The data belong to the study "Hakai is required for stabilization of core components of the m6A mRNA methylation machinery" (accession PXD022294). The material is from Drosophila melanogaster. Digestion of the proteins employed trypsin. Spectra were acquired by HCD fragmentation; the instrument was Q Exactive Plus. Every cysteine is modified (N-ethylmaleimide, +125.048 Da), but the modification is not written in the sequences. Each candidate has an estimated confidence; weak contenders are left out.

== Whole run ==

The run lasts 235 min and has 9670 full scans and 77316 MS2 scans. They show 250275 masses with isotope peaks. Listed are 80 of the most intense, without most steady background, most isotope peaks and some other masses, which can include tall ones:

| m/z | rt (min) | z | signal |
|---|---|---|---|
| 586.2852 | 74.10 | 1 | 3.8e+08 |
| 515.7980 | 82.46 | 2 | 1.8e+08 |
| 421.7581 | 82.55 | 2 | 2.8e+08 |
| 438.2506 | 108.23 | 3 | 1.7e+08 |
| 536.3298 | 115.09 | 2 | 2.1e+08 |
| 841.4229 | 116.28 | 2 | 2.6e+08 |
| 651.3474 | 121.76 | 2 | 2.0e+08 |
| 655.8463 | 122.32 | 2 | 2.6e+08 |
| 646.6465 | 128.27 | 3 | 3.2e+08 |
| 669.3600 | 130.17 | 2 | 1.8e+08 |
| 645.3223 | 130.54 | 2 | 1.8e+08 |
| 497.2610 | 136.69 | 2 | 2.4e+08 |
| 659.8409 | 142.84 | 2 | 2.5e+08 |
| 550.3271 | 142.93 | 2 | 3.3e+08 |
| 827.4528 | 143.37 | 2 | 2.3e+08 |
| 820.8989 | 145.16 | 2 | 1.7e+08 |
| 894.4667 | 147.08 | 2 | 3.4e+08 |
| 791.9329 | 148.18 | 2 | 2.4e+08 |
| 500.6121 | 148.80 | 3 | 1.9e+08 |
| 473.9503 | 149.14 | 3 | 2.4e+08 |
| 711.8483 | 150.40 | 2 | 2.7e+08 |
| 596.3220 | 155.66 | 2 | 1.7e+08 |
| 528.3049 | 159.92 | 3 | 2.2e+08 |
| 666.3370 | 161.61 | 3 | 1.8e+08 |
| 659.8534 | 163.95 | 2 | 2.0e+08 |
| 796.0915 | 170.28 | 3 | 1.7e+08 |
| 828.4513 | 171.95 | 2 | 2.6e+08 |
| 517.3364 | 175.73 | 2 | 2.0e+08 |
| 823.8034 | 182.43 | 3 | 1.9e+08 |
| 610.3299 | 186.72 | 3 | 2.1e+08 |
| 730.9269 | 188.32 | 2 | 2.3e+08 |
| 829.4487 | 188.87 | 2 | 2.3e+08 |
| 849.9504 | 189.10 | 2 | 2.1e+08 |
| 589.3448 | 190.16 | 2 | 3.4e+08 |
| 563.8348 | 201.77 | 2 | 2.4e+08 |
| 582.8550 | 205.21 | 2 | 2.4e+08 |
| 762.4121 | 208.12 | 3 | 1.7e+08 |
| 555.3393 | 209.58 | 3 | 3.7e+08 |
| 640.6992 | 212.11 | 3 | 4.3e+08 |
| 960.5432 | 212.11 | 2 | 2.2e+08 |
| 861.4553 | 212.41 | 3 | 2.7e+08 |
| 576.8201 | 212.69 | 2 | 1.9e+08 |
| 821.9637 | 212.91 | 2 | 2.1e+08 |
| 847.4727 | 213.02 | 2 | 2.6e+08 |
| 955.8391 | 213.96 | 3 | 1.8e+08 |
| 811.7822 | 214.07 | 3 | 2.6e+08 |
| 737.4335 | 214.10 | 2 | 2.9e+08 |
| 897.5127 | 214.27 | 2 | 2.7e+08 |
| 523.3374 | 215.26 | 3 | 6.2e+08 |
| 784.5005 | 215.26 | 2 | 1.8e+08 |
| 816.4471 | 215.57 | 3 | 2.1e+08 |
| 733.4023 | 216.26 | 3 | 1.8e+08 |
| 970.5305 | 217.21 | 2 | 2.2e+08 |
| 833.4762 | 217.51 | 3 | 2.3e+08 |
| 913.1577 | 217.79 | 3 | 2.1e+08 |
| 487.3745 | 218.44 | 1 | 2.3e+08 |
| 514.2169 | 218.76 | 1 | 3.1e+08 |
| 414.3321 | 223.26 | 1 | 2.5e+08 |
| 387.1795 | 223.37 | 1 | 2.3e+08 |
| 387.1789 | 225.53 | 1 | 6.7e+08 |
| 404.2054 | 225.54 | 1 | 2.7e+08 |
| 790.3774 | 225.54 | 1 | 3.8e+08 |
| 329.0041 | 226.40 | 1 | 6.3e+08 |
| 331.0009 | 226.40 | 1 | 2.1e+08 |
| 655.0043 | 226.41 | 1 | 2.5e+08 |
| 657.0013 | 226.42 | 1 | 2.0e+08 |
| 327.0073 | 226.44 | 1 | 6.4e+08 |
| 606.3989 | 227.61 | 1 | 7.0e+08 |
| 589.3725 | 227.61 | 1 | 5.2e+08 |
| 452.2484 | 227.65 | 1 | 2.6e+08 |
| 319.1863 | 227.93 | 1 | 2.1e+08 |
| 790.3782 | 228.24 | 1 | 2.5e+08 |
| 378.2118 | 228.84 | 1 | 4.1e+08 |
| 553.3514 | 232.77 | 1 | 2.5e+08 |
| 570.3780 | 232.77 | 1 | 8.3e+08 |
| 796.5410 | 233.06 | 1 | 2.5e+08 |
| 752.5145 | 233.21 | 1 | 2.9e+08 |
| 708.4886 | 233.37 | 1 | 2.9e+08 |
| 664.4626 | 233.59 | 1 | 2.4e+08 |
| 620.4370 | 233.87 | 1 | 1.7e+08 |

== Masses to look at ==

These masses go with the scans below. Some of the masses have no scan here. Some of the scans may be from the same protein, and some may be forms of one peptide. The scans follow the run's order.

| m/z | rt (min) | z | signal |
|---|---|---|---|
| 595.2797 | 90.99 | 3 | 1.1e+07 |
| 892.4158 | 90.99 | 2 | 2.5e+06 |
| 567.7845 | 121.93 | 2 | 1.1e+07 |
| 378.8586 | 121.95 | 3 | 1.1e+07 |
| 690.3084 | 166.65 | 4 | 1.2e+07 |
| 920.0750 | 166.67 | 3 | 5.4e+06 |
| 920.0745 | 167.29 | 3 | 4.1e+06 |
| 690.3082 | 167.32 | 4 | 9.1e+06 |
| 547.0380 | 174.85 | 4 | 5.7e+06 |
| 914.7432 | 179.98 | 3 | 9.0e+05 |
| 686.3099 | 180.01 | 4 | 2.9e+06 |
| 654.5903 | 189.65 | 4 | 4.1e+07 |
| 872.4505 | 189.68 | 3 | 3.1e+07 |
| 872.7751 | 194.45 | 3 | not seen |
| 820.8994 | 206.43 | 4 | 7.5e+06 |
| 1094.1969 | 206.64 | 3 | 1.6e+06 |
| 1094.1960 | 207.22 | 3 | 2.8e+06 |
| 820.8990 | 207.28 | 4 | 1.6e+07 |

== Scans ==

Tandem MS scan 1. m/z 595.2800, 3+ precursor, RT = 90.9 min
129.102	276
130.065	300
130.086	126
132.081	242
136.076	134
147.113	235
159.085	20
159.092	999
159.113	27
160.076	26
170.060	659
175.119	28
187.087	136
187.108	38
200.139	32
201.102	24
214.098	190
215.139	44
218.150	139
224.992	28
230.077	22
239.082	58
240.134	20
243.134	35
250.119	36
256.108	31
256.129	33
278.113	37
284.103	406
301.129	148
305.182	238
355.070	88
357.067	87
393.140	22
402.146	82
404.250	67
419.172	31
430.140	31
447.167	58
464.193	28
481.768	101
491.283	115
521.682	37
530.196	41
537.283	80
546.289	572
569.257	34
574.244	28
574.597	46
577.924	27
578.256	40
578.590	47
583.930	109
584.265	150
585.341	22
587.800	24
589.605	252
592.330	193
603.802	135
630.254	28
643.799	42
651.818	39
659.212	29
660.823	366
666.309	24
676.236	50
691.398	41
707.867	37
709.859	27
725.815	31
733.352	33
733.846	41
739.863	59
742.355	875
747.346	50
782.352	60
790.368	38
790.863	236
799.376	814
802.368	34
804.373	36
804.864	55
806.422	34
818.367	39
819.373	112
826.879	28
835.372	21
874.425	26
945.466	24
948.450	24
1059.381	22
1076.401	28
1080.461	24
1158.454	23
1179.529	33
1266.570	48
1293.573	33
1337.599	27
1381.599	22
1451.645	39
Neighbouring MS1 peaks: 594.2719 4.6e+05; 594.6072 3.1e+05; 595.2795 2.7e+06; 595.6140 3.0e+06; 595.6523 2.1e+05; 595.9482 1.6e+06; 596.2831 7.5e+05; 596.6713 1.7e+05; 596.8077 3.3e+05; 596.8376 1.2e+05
Possible sequences: {"WNYNDERDVTSVSAK": 0.99}
Protein: Glucosidase II subunit alpha (GCS2alpha, Q7KMM4)
Peaks accounted for:
  129.102 y1-H2O
  130.086 y1-NH3
  136.076 imm(Y)
  147.113 y1
  159.092 imm(W)
  159.113 internal-SV-CO
  187.108 internal-SV
  200.139 y2-H2O
  218.150 y2
  230.077 internal-ND
  250.119 internal-NY-CO
  278.113 internal-NY
  284.103 b2-NH3
  301.129 b2
  305.182 y3
  393.140 internal-YND
  404.250 y4
  447.167 b3-NH3
  464.193 b3
  481.768 y9^2+
  491.283 y5
  537.283 y10-H2O^2+
  546.289 y10^2+
  589.605 parent-NH3^3+
  592.330 y6
  603.802 y11^2+
  651.818 y12-H2O^2+
  660.823 y12^2+
  676.236 b5-NH3
  691.398 y7
  733.352 y13-H2O^2+
  733.846 y13-NH3^2+
  742.355 y13^2+
  790.368 y14-H2O^2+
  790.863 y14-NH3^2+
  799.376 y14^2+
  806.422 y8
  1076.401 b8-NH3

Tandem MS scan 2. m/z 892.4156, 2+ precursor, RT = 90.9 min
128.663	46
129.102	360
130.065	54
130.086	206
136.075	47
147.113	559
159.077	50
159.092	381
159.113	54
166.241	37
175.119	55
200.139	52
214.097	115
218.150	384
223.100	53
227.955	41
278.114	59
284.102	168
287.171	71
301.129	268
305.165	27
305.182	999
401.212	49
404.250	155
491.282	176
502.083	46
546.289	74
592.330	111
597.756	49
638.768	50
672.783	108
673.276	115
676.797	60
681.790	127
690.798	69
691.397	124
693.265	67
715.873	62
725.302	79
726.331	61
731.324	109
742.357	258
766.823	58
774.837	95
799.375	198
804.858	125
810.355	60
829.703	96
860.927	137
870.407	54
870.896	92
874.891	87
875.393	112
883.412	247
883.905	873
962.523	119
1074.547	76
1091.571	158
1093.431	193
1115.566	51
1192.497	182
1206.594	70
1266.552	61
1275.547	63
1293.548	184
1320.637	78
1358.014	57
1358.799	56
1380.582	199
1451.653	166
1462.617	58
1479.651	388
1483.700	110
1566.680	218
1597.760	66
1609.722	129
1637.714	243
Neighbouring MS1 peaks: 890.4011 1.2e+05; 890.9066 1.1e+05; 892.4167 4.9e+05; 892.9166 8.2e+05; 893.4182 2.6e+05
Same neutral mass as scan 1, in a different charge state and at about the same time. Recurring here: that scan's y3, y4, y5, y6, y7, y10^2+, y13^2+ and y14^2+.
Possible sequences: {"WNYNDERDVTSVSAK": 0.99}
Protein: Glucosidase II subunit alpha (GCS2alpha, Q7KMM4)
Peaks accounted for:
  129.102 y1-H2O
  130.086 y1-NH3
  136.075 imm(Y)
  147.113 y1
  159.077 internal-SA
  159.092 imm(W)
  200.139 y2-H2O
  218.150 y2
  278.114 internal-NY
  284.102 b2-NH3
  287.171 y3-H2O
  301.129 b2
  305.182 y3
  404.250 y4
  491.282 y5
  546.289 y10^2+
  592.330 y6
  638.768 b10-NH3^2+
  681.790 b11-H2O^2+
  690.798 b11^2+
  691.397 y7
  693.265 b5
  731.324 b12-H2O^2+
  742.357 y13^2+
  774.837 b13-H2O^2+
  799.375 y14^2+
  810.355 b14-H2O^2+
  883.412 parent-H2O^2+
  883.905 parent-NH3^2+
  962.523 y9
  1074.547 y10-NH3
  1091.571 y10
  1093.431 b8
  1192.497 b9
  1206.594 y11
  1275.547 b10-H2O
  1293.548 b10
  1320.637 y12
  1380.582 b11
  1451.653 a12
  1462.617 b12-NH3
  1479.651 b12
  1483.700 y13
  1566.680 b13
  1609.722 a14
  1637.714 b14

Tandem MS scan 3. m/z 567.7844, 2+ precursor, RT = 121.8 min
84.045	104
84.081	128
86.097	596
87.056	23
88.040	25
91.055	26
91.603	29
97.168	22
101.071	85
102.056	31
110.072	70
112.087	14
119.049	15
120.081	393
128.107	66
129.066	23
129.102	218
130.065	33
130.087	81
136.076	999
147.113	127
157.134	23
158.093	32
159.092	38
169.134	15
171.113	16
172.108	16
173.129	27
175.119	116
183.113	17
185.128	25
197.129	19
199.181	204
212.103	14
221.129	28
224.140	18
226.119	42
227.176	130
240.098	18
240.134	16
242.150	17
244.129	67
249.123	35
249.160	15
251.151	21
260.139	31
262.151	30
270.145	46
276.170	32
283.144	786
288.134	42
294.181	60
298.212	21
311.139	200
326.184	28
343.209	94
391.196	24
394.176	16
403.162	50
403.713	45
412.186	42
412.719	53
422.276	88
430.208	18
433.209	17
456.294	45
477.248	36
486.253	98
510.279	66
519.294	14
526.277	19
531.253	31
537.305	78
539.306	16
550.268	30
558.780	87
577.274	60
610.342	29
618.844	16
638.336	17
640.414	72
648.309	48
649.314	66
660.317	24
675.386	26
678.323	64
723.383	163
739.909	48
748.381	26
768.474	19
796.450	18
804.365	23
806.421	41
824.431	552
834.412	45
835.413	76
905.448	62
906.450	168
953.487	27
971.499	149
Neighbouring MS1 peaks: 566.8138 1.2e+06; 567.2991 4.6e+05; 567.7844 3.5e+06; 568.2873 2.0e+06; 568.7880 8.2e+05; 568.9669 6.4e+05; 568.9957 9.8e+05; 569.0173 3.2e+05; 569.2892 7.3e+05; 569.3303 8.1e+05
Possible sequences: {"YFTWDKFK": 0.99}
Protein: Glucosidase II subunit alpha (GCS2alpha, Q7KMM4)
Peaks accounted for:
  84.081 imm(K-NH3)
  88.040 imm(D)
  120.081 imm(F)
  129.102 y1-H2O
  130.087 y1-NH3
  136.076 imm(Y)
  147.113 y1
  159.092 imm(W)
  221.129 internal-FT-CO
  244.129 internal-DK
  249.123 internal-FT
  260.139 internal-TW-CO
  276.170 y2-H2O
  283.144 a2
  288.134 internal-TW
  294.181 y2
  311.139 b2
  391.196 internal-DKF
  394.176 b3-H2O
  403.162 internal-TWD
  403.713 y6-H2O^2+
  412.186 b3
  412.719 y6^2+
  422.276 y3
  430.208 internal-WDK
  477.248 y7-H2O^2+
  486.253 y7^2+
  519.294 y4-H2O
  531.253 internal-TWDK
  537.305 y4
  558.780 parent-H2O^2+
  577.274 internal-WDKF
  723.383 y5
  806.421 y6-H2O
  824.431 y6
  953.487 y7-H2O
  971.499 y7

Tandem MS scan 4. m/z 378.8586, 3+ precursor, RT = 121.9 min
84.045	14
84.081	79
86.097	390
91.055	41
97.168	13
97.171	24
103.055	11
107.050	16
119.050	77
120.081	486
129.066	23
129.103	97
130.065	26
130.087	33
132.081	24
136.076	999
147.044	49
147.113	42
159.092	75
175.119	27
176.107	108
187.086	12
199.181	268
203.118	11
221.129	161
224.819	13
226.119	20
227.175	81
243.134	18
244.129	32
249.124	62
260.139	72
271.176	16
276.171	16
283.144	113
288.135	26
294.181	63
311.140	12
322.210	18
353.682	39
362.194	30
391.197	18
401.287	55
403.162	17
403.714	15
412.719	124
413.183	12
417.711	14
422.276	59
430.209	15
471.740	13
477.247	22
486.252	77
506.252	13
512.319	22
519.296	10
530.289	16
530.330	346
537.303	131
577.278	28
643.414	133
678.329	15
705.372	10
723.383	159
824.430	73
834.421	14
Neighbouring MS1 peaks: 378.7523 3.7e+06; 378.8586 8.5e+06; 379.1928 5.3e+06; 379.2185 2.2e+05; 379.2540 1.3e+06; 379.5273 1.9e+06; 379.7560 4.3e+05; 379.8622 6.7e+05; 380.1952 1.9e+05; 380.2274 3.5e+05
The same neutral mass as scan 3, in a different charge state and at about the same time. Shared peaks include that scan's y1, y2, y3, y4, y5, y6, y6^2+ and y7^2+.
Possible sequences: {"YFTWDKFK": 0.99}
Protein: Glucosidase II subunit alpha (GCS2alpha, Q7KMM4)
Peaks accounted for:
  84.081 imm(K-NH3)
  120.081 imm(F)
  129.103 y1-H2O
  130.087 y1-NH3
  136.076 imm(Y)
  147.113 y1
  159.092 imm(W)
  221.129 internal-FT-CO
  244.129 internal-DK
  249.124 internal-FT
  260.139 internal-TW-CO
  276.171 y2-H2O
  283.144 a2
  288.135 internal-TW
  294.181 y2
  311.140 b2
  353.682 y5-NH3^2+
  362.194 y5^2+
  391.197 internal-DKF
  403.162 internal-TWD
  403.714 y6-H2O^2+
  412.719 y6^2+
  422.276 y3
  430.209 internal-WDK
  477.247 y7-H2O^2+
  486.252 y7^2+
  519.296 y4-H2O
  537.303 y4
  577.278 internal-WDKF
  705.372 y5-H2O
  723.383 y5
  824.430 y6

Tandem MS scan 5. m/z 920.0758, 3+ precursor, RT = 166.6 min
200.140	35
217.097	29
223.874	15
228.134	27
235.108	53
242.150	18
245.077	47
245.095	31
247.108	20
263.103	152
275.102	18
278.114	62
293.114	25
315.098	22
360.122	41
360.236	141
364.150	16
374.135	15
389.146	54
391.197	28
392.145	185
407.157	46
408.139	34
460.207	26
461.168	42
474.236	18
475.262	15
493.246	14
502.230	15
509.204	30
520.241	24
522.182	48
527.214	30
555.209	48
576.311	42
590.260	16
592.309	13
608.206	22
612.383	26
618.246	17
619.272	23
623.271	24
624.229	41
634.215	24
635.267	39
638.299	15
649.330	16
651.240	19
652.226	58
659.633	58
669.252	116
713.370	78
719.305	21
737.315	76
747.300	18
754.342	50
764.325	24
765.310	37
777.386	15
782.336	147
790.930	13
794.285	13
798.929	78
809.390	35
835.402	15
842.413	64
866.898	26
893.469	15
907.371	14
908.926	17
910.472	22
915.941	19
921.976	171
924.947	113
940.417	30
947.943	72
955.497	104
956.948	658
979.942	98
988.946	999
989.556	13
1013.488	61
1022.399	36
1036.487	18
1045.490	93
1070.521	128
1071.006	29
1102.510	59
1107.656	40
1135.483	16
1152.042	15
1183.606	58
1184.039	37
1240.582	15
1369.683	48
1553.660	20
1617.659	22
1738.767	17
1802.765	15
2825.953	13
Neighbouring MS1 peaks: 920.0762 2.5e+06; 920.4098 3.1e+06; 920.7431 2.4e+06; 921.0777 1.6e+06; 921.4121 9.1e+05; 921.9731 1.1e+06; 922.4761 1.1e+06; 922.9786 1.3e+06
Possible sequences: {"FDEYNIPM(+15.99)DTM(+15.99)WLDIEHTDGKR": 0.99}
Protein: Glucosidase II subunit alpha (GCS2alpha, Q7KMM4)
Peaks accounted for:
  200.140 internal-NI-CO
  228.134 internal-NI
  235.108 a2
  245.077 internal-DE
  245.095 b2-H2O
  263.103 b2
  275.102 internal-EY-H2O
  278.114 internal-YN
  293.114 internal-EY
  360.122 internal-PM(+15.99)D
  360.236 y3
  364.150 a3
  374.135 b3-H2O
  389.146 internal-EYN-H2O
  391.197 internal-YNI
  392.145 b3
  407.157 internal-EYN
  408.139 internal-DEY
  461.168 internal-PM(+15.99)DT
  475.262 y4
  520.241 internal-EYNI
  522.182 internal-DEYN
  527.214 a4
  555.209 b4
  576.311 y5
  592.309 y10^2+
  608.206 internal-PM(+15.99)DTM(+15.99)
  651.240 b5-H2O
  652.226 b5-NH3
  669.252 b5
  713.370 y6
  754.342 a6
  764.325 b6-H2O
  765.310 b6-NH3
  777.386 y13-CH4SO^2+
  782.336 b6
  794.285 internal-PM(+15.99)DTM(+15.99)W
  809.390 y13^2+
  842.413 y7
  866.898 y14^2+
  940.417 y15^2+
  955.497 y8
  956.948 y16-CH4SO^2+
  979.942 y16-H2O^2+
  988.946 y16^2+
  1013.488 y17-CH4SO^2+
  1036.487 y17-H2O^2+
  1045.490 y17^2+
  1070.521 y9
  1102.510 y18^2+
  1152.042 y19-CH4SO^2+
  1183.606 y10
  1184.039 y19^2+
  1369.683 y11

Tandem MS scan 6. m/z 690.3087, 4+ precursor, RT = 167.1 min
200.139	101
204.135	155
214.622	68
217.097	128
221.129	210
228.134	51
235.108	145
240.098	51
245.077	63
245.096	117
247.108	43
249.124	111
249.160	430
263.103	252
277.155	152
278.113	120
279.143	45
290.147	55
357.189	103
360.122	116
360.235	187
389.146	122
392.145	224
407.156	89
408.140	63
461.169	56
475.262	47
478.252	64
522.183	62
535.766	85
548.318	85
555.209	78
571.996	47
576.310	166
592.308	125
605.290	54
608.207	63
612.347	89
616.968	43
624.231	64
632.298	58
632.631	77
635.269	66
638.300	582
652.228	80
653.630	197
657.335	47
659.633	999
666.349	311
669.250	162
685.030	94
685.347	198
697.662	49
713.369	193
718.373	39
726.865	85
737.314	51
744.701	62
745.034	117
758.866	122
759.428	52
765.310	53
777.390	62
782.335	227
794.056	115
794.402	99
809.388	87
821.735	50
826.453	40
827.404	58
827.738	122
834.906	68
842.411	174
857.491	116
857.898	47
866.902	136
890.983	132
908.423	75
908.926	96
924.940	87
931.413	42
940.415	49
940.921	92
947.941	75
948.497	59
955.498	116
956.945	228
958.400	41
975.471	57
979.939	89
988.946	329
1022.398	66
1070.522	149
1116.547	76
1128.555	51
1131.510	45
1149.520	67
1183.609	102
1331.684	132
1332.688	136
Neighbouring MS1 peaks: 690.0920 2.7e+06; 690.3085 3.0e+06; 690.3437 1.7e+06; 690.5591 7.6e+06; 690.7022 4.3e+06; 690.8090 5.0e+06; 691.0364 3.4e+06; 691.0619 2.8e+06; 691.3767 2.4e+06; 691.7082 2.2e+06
The same neutral mass as scan 5, in a different charge state. The peaks in common include scan 5's y8, y9, y10, y10^2+, y13^2+, y14^2+, y15^2+ and y16^2+.
Possible sequences: {"FDEYNIPM(+15.99)DTM(+15.99)WLDIEHTDGKR": 0.99}
Protein: Glucosidase II subunit alpha (GCS2alpha, Q7KMM4)
Peaks accounted for:
  200.139 internal-NI-CO
  228.134 internal-NI
  235.108 a2
  245.077 internal-DE
  245.096 internal-PM(+15.99)
  263.103 b2
  278.113 internal-YN
  357.189 y6^2+
  360.122 internal-PM(+15.99)D
  360.235 y3
  389.146 internal-EYN-H2O
  392.145 b3
  407.156 internal-EYN
  408.140 internal-DEY
  461.169 internal-PM(+15.99)DT
  475.262 y4
  478.252 y8^2+
  522.183 internal-DEYN
  535.766 y9^2+
  555.209 b4
  576.310 y5
  592.308 y10^2+
  608.207 internal-PM(+15.99)DTM(+15.99)
  652.228 b5-NH3
  659.633 y16^3+
  669.250 b5
  685.347 y11^2+
  713.369 y6
  726.865 y12-CH4SO^2+
  758.866 y12^2+
  765.310 b6-NH3
  777.390 y13-CH4SO^2+
  782.335 b6
  809.388 y13^2+
  834.906 y14-CH4SO^2+
  842.411 y7
  857.898 y14-H2O^2+
  866.902 y14^2+
  908.423 y15-CH4SO^2+
  908.926 y15-CH4SO^2+ 13C
  931.413 y15-H2O^2+
  940.415 y15^2+
  940.921 y15^2+ 13C
  955.498 y8
  956.945 y16-CH4SO^2+
  979.939 y16-H2O^2+
  988.946 y16^2+
  1070.522 y9
  1183.609 y10

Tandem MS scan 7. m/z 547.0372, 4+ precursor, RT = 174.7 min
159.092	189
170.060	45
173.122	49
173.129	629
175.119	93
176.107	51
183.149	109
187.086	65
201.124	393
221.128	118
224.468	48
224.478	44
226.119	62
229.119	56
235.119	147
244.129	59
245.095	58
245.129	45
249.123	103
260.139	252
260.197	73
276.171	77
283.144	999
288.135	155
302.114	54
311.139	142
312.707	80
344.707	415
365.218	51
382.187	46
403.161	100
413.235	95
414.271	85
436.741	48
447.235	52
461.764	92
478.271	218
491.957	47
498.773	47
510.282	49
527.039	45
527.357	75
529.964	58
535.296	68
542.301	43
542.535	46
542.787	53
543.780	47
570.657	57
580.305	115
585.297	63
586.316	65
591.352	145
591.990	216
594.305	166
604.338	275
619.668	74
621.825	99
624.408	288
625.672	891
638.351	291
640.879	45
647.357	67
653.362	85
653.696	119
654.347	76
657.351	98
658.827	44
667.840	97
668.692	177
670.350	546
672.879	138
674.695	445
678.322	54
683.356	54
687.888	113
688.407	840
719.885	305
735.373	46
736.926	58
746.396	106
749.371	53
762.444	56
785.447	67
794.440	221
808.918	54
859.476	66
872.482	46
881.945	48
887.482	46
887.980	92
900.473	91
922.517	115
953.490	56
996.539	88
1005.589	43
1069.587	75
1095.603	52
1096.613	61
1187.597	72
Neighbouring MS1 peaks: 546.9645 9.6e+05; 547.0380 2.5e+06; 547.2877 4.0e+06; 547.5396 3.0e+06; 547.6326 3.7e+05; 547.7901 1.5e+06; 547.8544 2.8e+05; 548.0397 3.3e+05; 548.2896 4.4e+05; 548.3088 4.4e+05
Possible sequences: {"YFTWDKFKFPHPLAM(+15.99)IK": 0.99}
Protein: Glucosidase II subunit alpha (GCS2alpha, Q7KMM4)
Peaks accounted for:
  159.092 imm(W)
  221.128 internal-FT-CO
  235.119 internal-PH
  244.129 internal-DK
  245.129 internal-FP
  249.123 internal-FT
  260.139 internal-TW-CO
  260.197 y2
  276.171 internal-KF
  283.144 a2
  288.135 internal-TW
  302.114 internal-WD
  311.139 b2
  312.707 y6-CH4SO^2+
  344.707 y6^2+
  382.187 internal-FPH
  403.161 internal-TWD
  413.235 y7^2+
  414.271 y4-CH4SO
  461.764 y8^2+
  478.271 y4
  510.282 internal-KFPH
  527.357 y5-CH4SO
  529.964 y13^3+
  535.296 y9^2+
  542.301 internal-PLAM(+15.99)I
  542.535 parent-H2O^4+
  542.787 parent-NH3^4+
  591.352 y5
  591.990 y14^3+
  624.408 y6-CH4SO
  625.672 y15^3+
  640.879 y11-CH4SO^2+
  672.879 y11^2+
  674.695 y16^3+
  688.407 y6
  736.926 y12^2+
  749.371 b11^2+
  762.444 y13-CH4SO^2+
  794.440 y13^2+
  887.482 y14^2+
  887.980 y14^2+ 13C
  922.517 y8
  1005.589 y9-CH4SO
  1069.587 y9

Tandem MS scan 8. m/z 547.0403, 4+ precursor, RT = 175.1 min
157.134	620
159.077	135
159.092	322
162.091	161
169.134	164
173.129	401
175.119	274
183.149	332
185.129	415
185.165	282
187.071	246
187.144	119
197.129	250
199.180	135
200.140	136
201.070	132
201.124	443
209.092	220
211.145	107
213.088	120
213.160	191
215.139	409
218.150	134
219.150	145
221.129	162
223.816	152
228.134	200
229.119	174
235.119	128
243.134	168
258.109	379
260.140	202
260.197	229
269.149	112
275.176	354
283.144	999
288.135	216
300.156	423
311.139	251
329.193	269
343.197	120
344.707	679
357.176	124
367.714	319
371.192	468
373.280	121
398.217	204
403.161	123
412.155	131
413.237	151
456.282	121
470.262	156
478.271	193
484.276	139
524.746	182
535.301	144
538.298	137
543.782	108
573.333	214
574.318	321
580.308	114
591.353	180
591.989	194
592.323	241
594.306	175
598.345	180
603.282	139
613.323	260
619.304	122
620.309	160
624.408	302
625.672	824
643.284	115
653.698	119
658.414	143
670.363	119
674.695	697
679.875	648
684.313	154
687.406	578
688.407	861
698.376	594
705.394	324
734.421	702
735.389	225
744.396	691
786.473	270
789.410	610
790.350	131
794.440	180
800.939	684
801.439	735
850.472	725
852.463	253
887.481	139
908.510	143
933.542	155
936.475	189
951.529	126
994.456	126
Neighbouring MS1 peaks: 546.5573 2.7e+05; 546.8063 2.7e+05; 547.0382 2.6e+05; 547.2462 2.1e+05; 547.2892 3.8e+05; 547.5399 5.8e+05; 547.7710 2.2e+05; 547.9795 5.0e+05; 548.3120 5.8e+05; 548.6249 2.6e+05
The same precursor as scan 7 and at about the same time. The peaks in common include that scan's y6^2+, y7^2+, y9^2+, y13^2+, y14^2+, y14^3+, y15^3+ and y16^3+.
Possible sequences: {"YFTWDKFKFPHPLAM(+15.99)IK": 0.99}
Protein: Glucosidase II subunit alpha (GCS2alpha, Q7KMM4)
Peaks accounted for:
  159.092 imm(W)
  260.197 y2
  283.144 a2
  311.139 b2
  344.707 y6^2+
  403.161 internal-TWD
  413.237 y7^2+
  478.271 y4
  535.301 y9^2+
  591.353 y5
  591.989 y14^3+
  592.323 y14^3+ 13C
  624.408 y6-CH4SO
  625.672 y15^3+
  674.695 y16^3+
  688.407 y6
  794.440 y13^2+
  887.481 y14^2+
Further peaks fit a co-eluting peptide: KITGASFFVLNEALK, charge 3, m/z 546.65; its peaks: y5 574.318, y6 687.406, b7 705.394, y7 786.473, b8 852.463, y8 933.542, b9 951.529

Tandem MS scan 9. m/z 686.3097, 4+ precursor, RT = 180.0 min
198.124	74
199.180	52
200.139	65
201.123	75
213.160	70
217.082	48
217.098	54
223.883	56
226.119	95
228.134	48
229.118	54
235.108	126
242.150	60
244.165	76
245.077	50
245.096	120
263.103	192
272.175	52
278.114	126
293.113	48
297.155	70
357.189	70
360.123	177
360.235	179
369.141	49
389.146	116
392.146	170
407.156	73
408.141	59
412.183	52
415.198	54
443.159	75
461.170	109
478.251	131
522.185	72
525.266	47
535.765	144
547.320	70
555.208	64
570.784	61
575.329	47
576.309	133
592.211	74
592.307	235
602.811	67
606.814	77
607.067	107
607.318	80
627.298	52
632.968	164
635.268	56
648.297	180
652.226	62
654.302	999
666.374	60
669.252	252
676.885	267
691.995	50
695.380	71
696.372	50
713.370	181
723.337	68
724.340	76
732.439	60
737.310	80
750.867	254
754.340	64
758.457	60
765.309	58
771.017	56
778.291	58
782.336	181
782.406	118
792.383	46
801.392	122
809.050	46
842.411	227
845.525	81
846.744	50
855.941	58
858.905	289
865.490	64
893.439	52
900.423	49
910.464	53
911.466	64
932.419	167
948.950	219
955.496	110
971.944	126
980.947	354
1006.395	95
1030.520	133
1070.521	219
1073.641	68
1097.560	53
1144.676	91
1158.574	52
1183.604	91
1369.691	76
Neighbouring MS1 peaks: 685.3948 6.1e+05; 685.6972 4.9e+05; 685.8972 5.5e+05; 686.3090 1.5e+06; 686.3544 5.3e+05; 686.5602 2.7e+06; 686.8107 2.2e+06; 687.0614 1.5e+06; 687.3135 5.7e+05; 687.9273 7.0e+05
Compared with scan 5, the neutral mass is about 16.00 Da lighter. The peaks in common include scan 5's y5, y6, y7, y8, y9, y10, y10^2+ and y11. Shifted by that mass, divided by the ion's charge: that scan's y13^2+ to 801.392, y14^2+ to 858.905, y15^2+ to 932.419, y16^2+ to 980.947.
Possible sequences: {"FDEYNIPM(+15.99)DTMWLDIEHTDGKR": 0.99}
Protein: Glucosidase II subunit alpha (GCS2alpha, Q7KMM4)
Peaks accounted for:
  200.139 internal-NI-CO
  201.123 internal-LD-CO
  217.082 internal-DT
  228.134 internal-NI
  229.118 internal-LD
  235.108 a2
  245.077 internal-DE
  245.096 internal-PM(+15.99)
  263.103 b2
  278.114 internal-YN
  293.113 internal-EY
  357.189 y6^2+
  360.123 internal-PM(+15.99)D
  360.235 y3
  389.146 internal-EYN-H2O
  392.146 b3
  407.156 internal-EYN
  408.141 internal-DEY
  415.198 internal-WLD
  461.170 internal-PM(+15.99)DT
  478.251 y8^2+
  522.185 internal-DEYN
  535.765 y9^2+
  555.208 b4
  576.309 y5
  592.211 internal-PM(+15.99)DTM
  592.307 y10^2+
  652.226 b5-NH3
  654.302 y16^3+
  669.252 b5
  691.995 y17^3+
  713.370 y6
  750.867 y12^2+
  754.340 a6
  765.309 b6-NH3
  778.291 internal-PM(+15.99)DTMW
  782.336 b6
  792.383 y13-H2O^2+
  801.392 y13^2+
  842.411 y7
  858.905 y14^2+
  900.423 y15-CH4SO^2+
  932.419 y15^2+
  948.950 y16-CH4SO^2+
  955.496 y8
  971.944 y16-H2O^2+
  980.947 y16^2+
  1070.521 y9
  1183.604 y10
  1369.691 y11

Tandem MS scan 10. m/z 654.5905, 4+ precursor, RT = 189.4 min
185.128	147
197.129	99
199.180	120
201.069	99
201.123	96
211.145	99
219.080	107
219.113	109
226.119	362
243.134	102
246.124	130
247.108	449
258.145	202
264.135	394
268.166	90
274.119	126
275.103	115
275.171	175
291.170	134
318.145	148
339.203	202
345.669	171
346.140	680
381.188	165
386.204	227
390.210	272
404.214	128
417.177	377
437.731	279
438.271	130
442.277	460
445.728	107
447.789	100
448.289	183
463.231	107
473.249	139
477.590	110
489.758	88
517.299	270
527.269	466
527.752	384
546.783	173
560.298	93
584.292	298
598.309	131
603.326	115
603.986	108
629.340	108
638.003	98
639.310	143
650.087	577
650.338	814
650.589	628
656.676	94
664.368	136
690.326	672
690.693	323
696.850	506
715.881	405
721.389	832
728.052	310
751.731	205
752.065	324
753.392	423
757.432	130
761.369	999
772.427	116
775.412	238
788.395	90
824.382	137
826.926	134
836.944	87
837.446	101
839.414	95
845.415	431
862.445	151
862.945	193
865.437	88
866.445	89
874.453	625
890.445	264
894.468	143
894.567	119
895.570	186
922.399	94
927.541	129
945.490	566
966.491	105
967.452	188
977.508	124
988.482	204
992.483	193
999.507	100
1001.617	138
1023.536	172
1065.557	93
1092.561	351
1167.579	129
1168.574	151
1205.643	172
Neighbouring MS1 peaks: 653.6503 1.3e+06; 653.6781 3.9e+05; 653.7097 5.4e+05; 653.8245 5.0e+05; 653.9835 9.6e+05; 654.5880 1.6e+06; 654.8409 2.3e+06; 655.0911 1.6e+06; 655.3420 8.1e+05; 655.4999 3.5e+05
Possible sequences: {"QYAALTGTHELPQLFALAYHQSR": 0.99}
Protein: Glucosidase II subunit alpha (GCS2alpha, Q7KMM4)
Peaks accounted for:
  185.128 internal-AL
  211.145 internal-LP
  219.113 internal-FA
  226.119 internal-PQ
  243.134 internal-EL
  264.135 y4^2+
  274.119 b2-H2O
  275.103 b2-NH3
  339.203 internal-LPQ
  345.669 y5^2+
  346.140 b3-NH3
  381.188 y6^2+
  390.210 y3
  417.177 b4-NH3
  437.731 y7^2+
  463.231 b9-H2O^2+
  473.249 y8^2+
  477.590 y12^3+
  527.269 y4
  527.752 b10-H2O^2+
  546.783 y9^2+
  584.292 b11-H2O^2+
  603.326 y10^2+
  603.986 y15^3+
  650.087 parent-H2O^4+
  650.338 parent-NH3^4+
  650.589 parent-NH3^4+ 13C
  656.676 y17^3+
  690.326 y5
  696.850 b13-H2O^2+
  715.881 y12^2+
  728.052 y19^3+
  751.731 y20^3+
  752.065 y20^3+ 13C
  753.392 b14-H2O^2+
  761.369 y6
  772.427 y13^2+
  775.412 y21^3+
  788.395 b8-H2O
  826.926 b15-H2O^2+
  836.944 y14^2+
  837.446 y14^2+ 13C
  862.445 b16-H2O^2+
  862.945 b16-H2O^2+ 13C
  874.453 y7
  945.490 y8
  1092.561 y9
  1167.579 b11-H2O
  1168.574 b11-NH3
  1205.643 y10

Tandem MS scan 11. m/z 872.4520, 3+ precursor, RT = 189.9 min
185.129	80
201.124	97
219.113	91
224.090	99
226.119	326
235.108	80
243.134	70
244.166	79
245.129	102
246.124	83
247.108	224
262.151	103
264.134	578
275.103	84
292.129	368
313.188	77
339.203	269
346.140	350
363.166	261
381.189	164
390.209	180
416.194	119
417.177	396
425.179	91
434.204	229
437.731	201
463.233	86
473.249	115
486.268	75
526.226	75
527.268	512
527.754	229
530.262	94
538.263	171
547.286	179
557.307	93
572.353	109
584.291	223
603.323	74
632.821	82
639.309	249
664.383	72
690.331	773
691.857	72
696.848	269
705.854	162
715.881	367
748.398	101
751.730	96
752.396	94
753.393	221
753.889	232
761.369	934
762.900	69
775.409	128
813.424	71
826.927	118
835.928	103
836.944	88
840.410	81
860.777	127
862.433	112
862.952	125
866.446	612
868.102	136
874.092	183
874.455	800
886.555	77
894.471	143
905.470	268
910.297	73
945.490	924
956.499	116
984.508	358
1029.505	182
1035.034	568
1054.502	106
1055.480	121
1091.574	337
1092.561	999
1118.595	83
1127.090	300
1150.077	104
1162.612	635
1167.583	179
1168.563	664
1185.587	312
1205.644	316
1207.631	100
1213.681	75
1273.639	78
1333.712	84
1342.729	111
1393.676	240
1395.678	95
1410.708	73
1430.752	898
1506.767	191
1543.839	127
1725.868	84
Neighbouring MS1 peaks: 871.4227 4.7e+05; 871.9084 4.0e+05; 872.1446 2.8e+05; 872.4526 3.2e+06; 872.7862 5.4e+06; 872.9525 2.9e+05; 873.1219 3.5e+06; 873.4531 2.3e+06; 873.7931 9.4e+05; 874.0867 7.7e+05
Same neutral mass as scan 10, in a different charge state and at about the same time. Recurring here: that scan's y8^2+, y9, y10, y10^2+, y12^2+, y14^2+, y20^3+ and y21^3+.
Possible sequences: {"QYAALTGTHELPQLFALAYHQSR": 0.99}
Protein: Glucosidase II subunit alpha (GCS2alpha, Q7KMM4)
Peaks accounted for:
  185.129 internal-AL
  219.113 internal-FA
  226.119 internal-PQ
  235.108 internal-YA
  243.134 internal-EL
  262.151 y2
  264.134 y4^2+
  275.103 b2-NH3
  292.129 b2
  339.203 internal-LPQ
  346.140 b3-NH3
  363.166 b3
  381.189 y6^2+
  390.209 y3
  416.194 b4-H2O
  417.177 b4-NH3
  425.179 internal-GTHE
  434.204 b4
  437.731 y7^2+
  463.233 b9-H2O^2+
  473.249 y8^2+
  486.268 internal-PQLF
  527.268 y4
  527.754 b10-H2O^2+
  530.262 b5-NH3
  547.286 b5
  557.307 internal-PQLFA
  584.291 b11-H2O^2+
  603.323 y10^2+
  632.821 b12-H2O^2+
  690.331 y5
  696.848 b13-H2O^2+
  705.854 b13^2+
  715.881 y12^2+
  751.730 y20^3+
  753.393 b14-H2O^2+
  753.889 b14-NH3^2+
  761.369 y6
  775.409 y21^3+
  826.927 b15-H2O^2+
  835.928 b15^2+
  836.944 y14^2+
  866.446 parent-H2O^3+
  874.455 y7
  905.470 y15^2+
  945.490 y8
  984.508 y17^2+
  1035.034 y18^2+
  1054.502 b10-H2O
  1055.480 b10-NH3
  1091.574 y19^2+
  1092.561 y9
  1127.090 y20^2+
  1162.612 y21^2+
  1167.583 b11-H2O
  1168.563 b11-NH3
  1185.587 b11
  1205.644 y10
  1333.712 y11
  1393.676 b13-NH3
  1410.708 b13
  1430.752 y12
  1506.767 b14-NH3
  1543.839 y13

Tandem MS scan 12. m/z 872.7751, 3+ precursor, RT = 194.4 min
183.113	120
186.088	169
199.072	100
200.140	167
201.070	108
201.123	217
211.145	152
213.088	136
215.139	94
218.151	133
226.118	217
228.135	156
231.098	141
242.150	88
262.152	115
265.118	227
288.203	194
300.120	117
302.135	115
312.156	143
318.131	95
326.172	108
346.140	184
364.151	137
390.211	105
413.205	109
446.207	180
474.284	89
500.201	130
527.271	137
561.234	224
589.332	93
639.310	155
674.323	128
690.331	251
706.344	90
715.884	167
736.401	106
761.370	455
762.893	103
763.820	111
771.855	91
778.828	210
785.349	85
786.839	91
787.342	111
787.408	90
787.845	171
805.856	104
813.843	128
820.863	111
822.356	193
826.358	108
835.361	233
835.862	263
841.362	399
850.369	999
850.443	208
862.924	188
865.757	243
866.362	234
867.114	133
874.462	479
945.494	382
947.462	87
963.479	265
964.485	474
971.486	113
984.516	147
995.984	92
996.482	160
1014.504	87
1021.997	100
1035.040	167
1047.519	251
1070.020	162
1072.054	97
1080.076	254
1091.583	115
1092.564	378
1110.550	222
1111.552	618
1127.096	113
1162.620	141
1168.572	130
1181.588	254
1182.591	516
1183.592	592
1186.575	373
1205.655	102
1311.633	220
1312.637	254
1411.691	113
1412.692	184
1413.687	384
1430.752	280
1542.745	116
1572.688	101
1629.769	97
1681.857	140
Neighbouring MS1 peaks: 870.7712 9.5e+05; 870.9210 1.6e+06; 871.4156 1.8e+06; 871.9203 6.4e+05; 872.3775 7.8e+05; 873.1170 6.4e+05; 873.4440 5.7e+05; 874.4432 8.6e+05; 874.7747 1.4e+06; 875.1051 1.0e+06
Compared with scan 11, this peptide measures about 0.97 Da heavier. Recurring here: that scan's y10, y12, y12^2+, y17^2+, y18^2+, y19^2+, y20^2+ and y21^2+. Moved by the same mass: scan 11's b11 to 1186.575, b13 to 1411.691.
Possible sequences: {"Q(+0.98)YAALTGTHELPQLFALAYHQSR": 0.99}
Protein: Glucosidase II subunit alpha (GCS2alpha, Q7KMM4)
Peaks accounted for:
  262.152 y2
  265.118 a2
  346.140 b3-H2O
  364.151 b3
  390.211 y3
  527.271 y4
  690.331 y5
  706.344 b7
  715.884 y12^2+
  761.370 y6
  762.893 b14^2+
  867.114 parent-NH3^3+
  874.462 y7
  945.494 y8
  984.516 y17^2+
  1035.040 y18^2+
  1091.583 y19^2+
  1092.564 y9
  1127.096 y20^2+
  1162.620 y21^2+
  1168.572 b11-H2O
  1186.575 b11
  1205.655 y10
  1411.691 b13
  1412.692 b13 13C
  1430.752 y12

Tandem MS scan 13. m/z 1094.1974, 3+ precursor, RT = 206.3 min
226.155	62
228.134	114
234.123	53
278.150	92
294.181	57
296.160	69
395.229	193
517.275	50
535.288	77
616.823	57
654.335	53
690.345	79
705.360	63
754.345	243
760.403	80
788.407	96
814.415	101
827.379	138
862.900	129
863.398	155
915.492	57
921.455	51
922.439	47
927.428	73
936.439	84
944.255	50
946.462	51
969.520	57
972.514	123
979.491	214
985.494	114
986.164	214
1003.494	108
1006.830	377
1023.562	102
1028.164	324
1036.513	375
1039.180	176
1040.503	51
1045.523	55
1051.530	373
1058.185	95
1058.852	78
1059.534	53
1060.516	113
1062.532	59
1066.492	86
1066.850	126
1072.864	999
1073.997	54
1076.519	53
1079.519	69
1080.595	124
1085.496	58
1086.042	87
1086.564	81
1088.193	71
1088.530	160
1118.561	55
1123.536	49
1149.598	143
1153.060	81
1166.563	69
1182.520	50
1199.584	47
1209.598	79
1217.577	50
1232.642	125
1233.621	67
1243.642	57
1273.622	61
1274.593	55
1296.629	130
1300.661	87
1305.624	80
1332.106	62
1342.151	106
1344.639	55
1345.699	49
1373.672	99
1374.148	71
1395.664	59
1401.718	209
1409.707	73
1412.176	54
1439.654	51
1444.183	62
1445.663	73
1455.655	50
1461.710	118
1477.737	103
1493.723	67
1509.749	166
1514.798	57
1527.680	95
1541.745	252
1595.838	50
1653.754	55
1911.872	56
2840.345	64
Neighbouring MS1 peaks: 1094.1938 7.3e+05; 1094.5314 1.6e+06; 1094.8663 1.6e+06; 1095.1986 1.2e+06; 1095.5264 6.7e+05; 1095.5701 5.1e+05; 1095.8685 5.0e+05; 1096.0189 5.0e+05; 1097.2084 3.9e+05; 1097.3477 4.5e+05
Possible sequences: {"TPPPAAHFM(+15.99)SESGIVDAFIM(+31.99)LGPKPMDTFK": 0.25, "TPPPAAHFM(+15.99)SESGIVDAFIMLGPKPM(+31.99)DTFK": 0.10}
Protein: Glucosidase II subunit alpha (GCS2alpha, Q7KMM4), if the peptide is right
Peaks accounted for (top candidate):
  278.150 b3-H2O
  294.181 y2
  296.160 b3
  395.229 y3
  517.275 b6-H2O
  535.288 b6
  654.335 b7-H2O
  705.360 y12^2+
  814.415 y14^2+
  827.379 b16^2+
  862.900 b17^2+
  863.398 b17^2+ 13C
  921.455 y16^2+
  927.428 b18-H2O^2+
  936.439 b18^2+
  946.462 y8-NH3
  1003.494 y9-NH3
  1028.164 y28^3+
  1060.516 y29^3+
  1072.864 parent-CH4SO^3+
  1088.193 parent-H2O^3+
  1088.530 parent-NH3^3+
  1182.520 b11
  1296.629 y11
  1409.707 y12
  1439.654 b14
  1541.745 y28^2+
  1653.754 b16

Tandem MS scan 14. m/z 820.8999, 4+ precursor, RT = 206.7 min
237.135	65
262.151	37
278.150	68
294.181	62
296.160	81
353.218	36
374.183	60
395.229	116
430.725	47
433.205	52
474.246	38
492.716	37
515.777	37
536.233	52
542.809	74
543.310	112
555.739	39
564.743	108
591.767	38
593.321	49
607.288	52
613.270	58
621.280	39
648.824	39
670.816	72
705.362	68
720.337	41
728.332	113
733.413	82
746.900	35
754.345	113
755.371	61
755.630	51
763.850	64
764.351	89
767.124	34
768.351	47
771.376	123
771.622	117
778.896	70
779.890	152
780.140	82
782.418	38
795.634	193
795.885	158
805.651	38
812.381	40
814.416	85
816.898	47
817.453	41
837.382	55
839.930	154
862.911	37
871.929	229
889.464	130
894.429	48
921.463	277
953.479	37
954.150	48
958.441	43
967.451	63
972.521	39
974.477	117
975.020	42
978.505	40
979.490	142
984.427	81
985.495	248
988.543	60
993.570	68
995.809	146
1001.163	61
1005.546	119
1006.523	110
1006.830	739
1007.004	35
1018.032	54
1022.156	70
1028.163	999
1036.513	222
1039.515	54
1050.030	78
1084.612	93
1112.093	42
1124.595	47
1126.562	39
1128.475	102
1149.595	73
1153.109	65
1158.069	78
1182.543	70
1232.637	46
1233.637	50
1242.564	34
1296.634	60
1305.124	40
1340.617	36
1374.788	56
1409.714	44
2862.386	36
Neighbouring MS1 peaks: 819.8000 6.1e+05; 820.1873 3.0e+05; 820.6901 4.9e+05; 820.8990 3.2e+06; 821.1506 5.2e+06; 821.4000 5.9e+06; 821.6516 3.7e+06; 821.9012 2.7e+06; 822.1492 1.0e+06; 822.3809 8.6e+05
Possible sequences: {"TPPPAAHFM(+15.99)SESGIVDAFIMLGPKPM(+31.99)DTFK": 0.25, "TPPPAAHFM(+15.99)SESGIVDAFIM(+31.99)LGPKPMDTFK": 0.15}
Protein: Glucosidase II subunit alpha (GCS2alpha, Q7KMM4), if the peptide is right
Peaks accounted for (top candidate):
  278.150 b3-H2O
  294.181 y2
  296.160 b3
  395.229 y3
  474.246 internal-PPAAH
  591.767 b11^2+
  648.824 y11^2+
  705.362 y12^2+
  720.337 b14^2+
  771.376 y28^4+
  771.622 y28^4+ 13C
  778.896 y13^2+
  795.634 y29^4+
  795.885 y29^4+ 13C
  814.416 y14^2+
  871.929 y15^2+
  921.463 y16^2+
  995.809 y27^3+
  1006.523 y18^2+
  1028.163 y28^3+
  1050.030 y19^2+
  1158.069 y21^2+
  1296.634 y11
  1305.124 y23^2+
  1409.714 y12

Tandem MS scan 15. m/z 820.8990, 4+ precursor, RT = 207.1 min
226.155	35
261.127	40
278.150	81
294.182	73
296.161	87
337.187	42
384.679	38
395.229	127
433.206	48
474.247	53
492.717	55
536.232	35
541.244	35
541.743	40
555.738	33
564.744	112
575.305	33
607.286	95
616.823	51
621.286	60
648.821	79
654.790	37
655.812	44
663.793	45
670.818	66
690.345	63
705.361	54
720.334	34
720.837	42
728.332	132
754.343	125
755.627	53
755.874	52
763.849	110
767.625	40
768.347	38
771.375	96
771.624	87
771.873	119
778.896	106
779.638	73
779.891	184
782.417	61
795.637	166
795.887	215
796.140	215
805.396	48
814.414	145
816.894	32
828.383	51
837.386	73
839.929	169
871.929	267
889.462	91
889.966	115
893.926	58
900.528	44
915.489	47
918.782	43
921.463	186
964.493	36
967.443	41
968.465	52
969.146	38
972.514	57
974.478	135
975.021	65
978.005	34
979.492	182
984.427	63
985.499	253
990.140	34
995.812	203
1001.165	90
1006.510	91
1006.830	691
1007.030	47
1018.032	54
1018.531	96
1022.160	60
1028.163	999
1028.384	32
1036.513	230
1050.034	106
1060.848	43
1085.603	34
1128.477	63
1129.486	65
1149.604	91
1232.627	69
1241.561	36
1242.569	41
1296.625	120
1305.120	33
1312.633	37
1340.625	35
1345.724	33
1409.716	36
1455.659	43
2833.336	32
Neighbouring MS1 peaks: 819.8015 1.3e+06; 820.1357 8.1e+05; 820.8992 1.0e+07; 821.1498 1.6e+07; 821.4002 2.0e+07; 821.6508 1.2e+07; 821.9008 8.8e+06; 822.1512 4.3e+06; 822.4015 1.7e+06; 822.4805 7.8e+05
Possible sequences: {"TPPPAAHFM(+15.99)SESGIVDAFIMLGPKPM(+31.99)DTFK": 0.20, "TPPPAAHFM(+15.99)SESGIVDAFIM(+31.99)LGPKPMDTFK": 0.20}
Protein: Glucosidase II subunit alpha (GCS2alpha, Q7KMM4), if the peptide is right
Peaks accounted for (top candidate):
  278.150 b3-H2O
  294.182 y2
  296.161 b3
  337.187 internal-PPAA
  395.229 y3
  433.206 internal-VDAF
  474.247 internal-PPAAH
  648.821 y11^2+
  654.790 b13-H2O^2+
  663.793 b13^2+
  705.361 y12^2+
  720.334 b14^2+
  720.837 b14^2+ 13C
  771.375 y28^4+
  771.624 y28^4+ 13C
  771.873 y28^4+ 13C2
  778.896 y13^2+
  795.637 y29^4+
  795.887 y29^4+ 13C
  796.140 y29^4+ 13C2
  814.414 y14^2+
  871.929 y15^2+
  921.463 y16^2+
  978.005 y17^2+
  995.812 y27^3+
  1006.510 y18^2+
  1028.163 y28^3+
  1050.034 y19^2+
  1296.625 y11
  1305.120 y23^2+
  1409.716 y12

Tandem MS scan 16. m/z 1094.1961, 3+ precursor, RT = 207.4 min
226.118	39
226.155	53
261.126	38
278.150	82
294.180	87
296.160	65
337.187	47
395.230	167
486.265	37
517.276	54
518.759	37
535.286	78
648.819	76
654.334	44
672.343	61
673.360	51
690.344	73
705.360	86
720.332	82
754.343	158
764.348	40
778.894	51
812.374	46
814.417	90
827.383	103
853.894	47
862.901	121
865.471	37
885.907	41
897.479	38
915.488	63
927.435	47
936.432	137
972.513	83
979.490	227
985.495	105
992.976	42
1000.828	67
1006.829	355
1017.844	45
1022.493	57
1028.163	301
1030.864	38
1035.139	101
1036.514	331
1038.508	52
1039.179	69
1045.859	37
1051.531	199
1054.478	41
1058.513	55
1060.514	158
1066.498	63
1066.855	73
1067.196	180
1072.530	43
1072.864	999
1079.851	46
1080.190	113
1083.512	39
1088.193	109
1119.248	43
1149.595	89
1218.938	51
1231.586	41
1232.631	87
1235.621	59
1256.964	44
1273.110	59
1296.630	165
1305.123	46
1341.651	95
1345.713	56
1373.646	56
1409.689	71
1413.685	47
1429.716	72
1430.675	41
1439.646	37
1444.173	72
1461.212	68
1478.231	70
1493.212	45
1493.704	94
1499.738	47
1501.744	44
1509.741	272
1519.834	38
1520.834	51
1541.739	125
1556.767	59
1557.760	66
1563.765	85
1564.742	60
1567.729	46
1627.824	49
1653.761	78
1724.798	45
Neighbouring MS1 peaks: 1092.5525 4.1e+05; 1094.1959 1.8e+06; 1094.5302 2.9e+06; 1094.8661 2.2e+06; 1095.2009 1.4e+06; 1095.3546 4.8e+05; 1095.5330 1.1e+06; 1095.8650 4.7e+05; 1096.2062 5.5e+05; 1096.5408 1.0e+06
Possible sequences: {"TPPPAAHFM(+15.99)SESGIVDAFIMLGPKPM(+31.99)DTFK": 0.25, "TPPPAAHFM(+15.99)SESGIVDAFIM(+31.99)LGPKPMDTFK": 0.10}
Protein: Glucosidase II subunit alpha (GCS2alpha, Q7KMM4), if the peptide is right
Peaks accounted for (top candidate):
  278.150 b3-H2O
  294.180 y2
  296.160 b3
  337.187 internal-PPAA
  395.230 y3
  517.276 b6-H2O
  535.286 b6
  648.819 y11^2+
  654.334 b7-H2O
  672.343 b7
  705.360 y12^2+
  720.332 b14^2+
  778.894 y13^2+
  814.417 y14^2+
  827.383 b16^2+
  853.894 b17-H2O^2+
  862.901 b17^2+
  927.435 b18-H2O^2+
  936.432 b18^2+
  992.976 b19^2+
  1028.163 y28^3+
  1060.514 y29^3+
  1072.864 parent-CH4SO^3+
  1088.193 parent-H2O^3+
  1231.586 y22^2+
  1296.630 y11
  1305.123 y23^2+
  1341.651 y24-CH4SO^2+
  1373.646 y24^2+
  1439.646 b14
  1461.212 y27-CH4SO^2+
  1493.212 y27^2+
  1493.704 y27^2+ 13C
  1509.741 y28-CH4SO^2+
  1541.739 y28^2+
  1556.767 y13
  1557.760 y13 13C
  1567.729 b29^2+
  1627.824 y14
  1653.761 b16
  1724.798 b17

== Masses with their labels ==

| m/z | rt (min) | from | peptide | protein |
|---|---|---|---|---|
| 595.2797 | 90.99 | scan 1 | WNYNDERDVTSVSAK | GCS2alpha |
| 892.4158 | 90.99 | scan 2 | WNYNDERDVTSVSAK | GCS2alpha |
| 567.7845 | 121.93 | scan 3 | YFTWDKFK | GCS2alpha |
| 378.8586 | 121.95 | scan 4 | YFTWDKFK | GCS2alpha |
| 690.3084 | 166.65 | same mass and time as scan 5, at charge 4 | FDEYNIPM(+15.99)DTM(+15.99)WLDIEHTDGKR | GCS2alpha |
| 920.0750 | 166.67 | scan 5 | FDEYNIPM(+15.99)DTM(+15.99)WLDIEHTDGKR | GCS2alpha |
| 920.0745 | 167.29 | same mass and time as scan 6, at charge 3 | FDEYNIPM(+15.99)DTM(+15.99)WLDIEHTDGKR | GCS2alpha |
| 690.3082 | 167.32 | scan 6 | FDEYNIPM(+15.99)DTM(+15.99)WLDIEHTDGKR | GCS2alpha |
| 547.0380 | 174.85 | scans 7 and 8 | YFTWDKFKFPHPLAM(+15.99)IK | GCS2alpha |
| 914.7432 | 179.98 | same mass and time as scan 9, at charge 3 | FDEYNIPM(+15.99)DTMWLDIEHTDGKR | GCS2alpha |
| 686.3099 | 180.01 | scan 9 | FDEYNIPM(+15.99)DTMWLDIEHTDGKR | GCS2alpha |
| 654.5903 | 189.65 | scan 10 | QYAALTGTHELPQLFALAYHQSR | GCS2alpha |
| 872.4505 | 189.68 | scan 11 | QYAALTGTHELPQLFALAYHQSR | GCS2alpha |
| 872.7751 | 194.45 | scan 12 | Q(+0.98)YAALTGTHELPQLFALAYHQSR | GCS2alpha |
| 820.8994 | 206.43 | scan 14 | TPPPAAHFM(+15.99)SESGIVDAFIMLGPKPM(+31.99)DTFK (only a guess) | GCS2alpha, if the peptide is right |
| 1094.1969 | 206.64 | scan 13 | TPPPAAHFM(+15.99)SESGIVDAFIM(+31.99)LGPKPMDTFK (only a guess) | GCS2alpha, if the peptide is right |
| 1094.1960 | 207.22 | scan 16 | TPPPAAHFM(+15.99)SESGIVDAFIMLGPKPM(+31.99)DTFK (only a guess) | GCS2alpha, if the peptide is right |
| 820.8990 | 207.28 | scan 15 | TPPPAAHFM(+15.99)SESGIVDAFIMLGPKPM(+31.99)DTFK (only a guess) | GCS2alpha, if the peptide is right |

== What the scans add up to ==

- Scans 1, 2, 3, 4, 5, 6, 7, 8, 9, 10, 11 and 12: 5 peptides of Glucosidase II subunit alpha (GCS2alpha, Q7KMM4). These scans cover residues 356-432 of its 924 residues. Scans 13, 14, 15 and 16 may belong here too.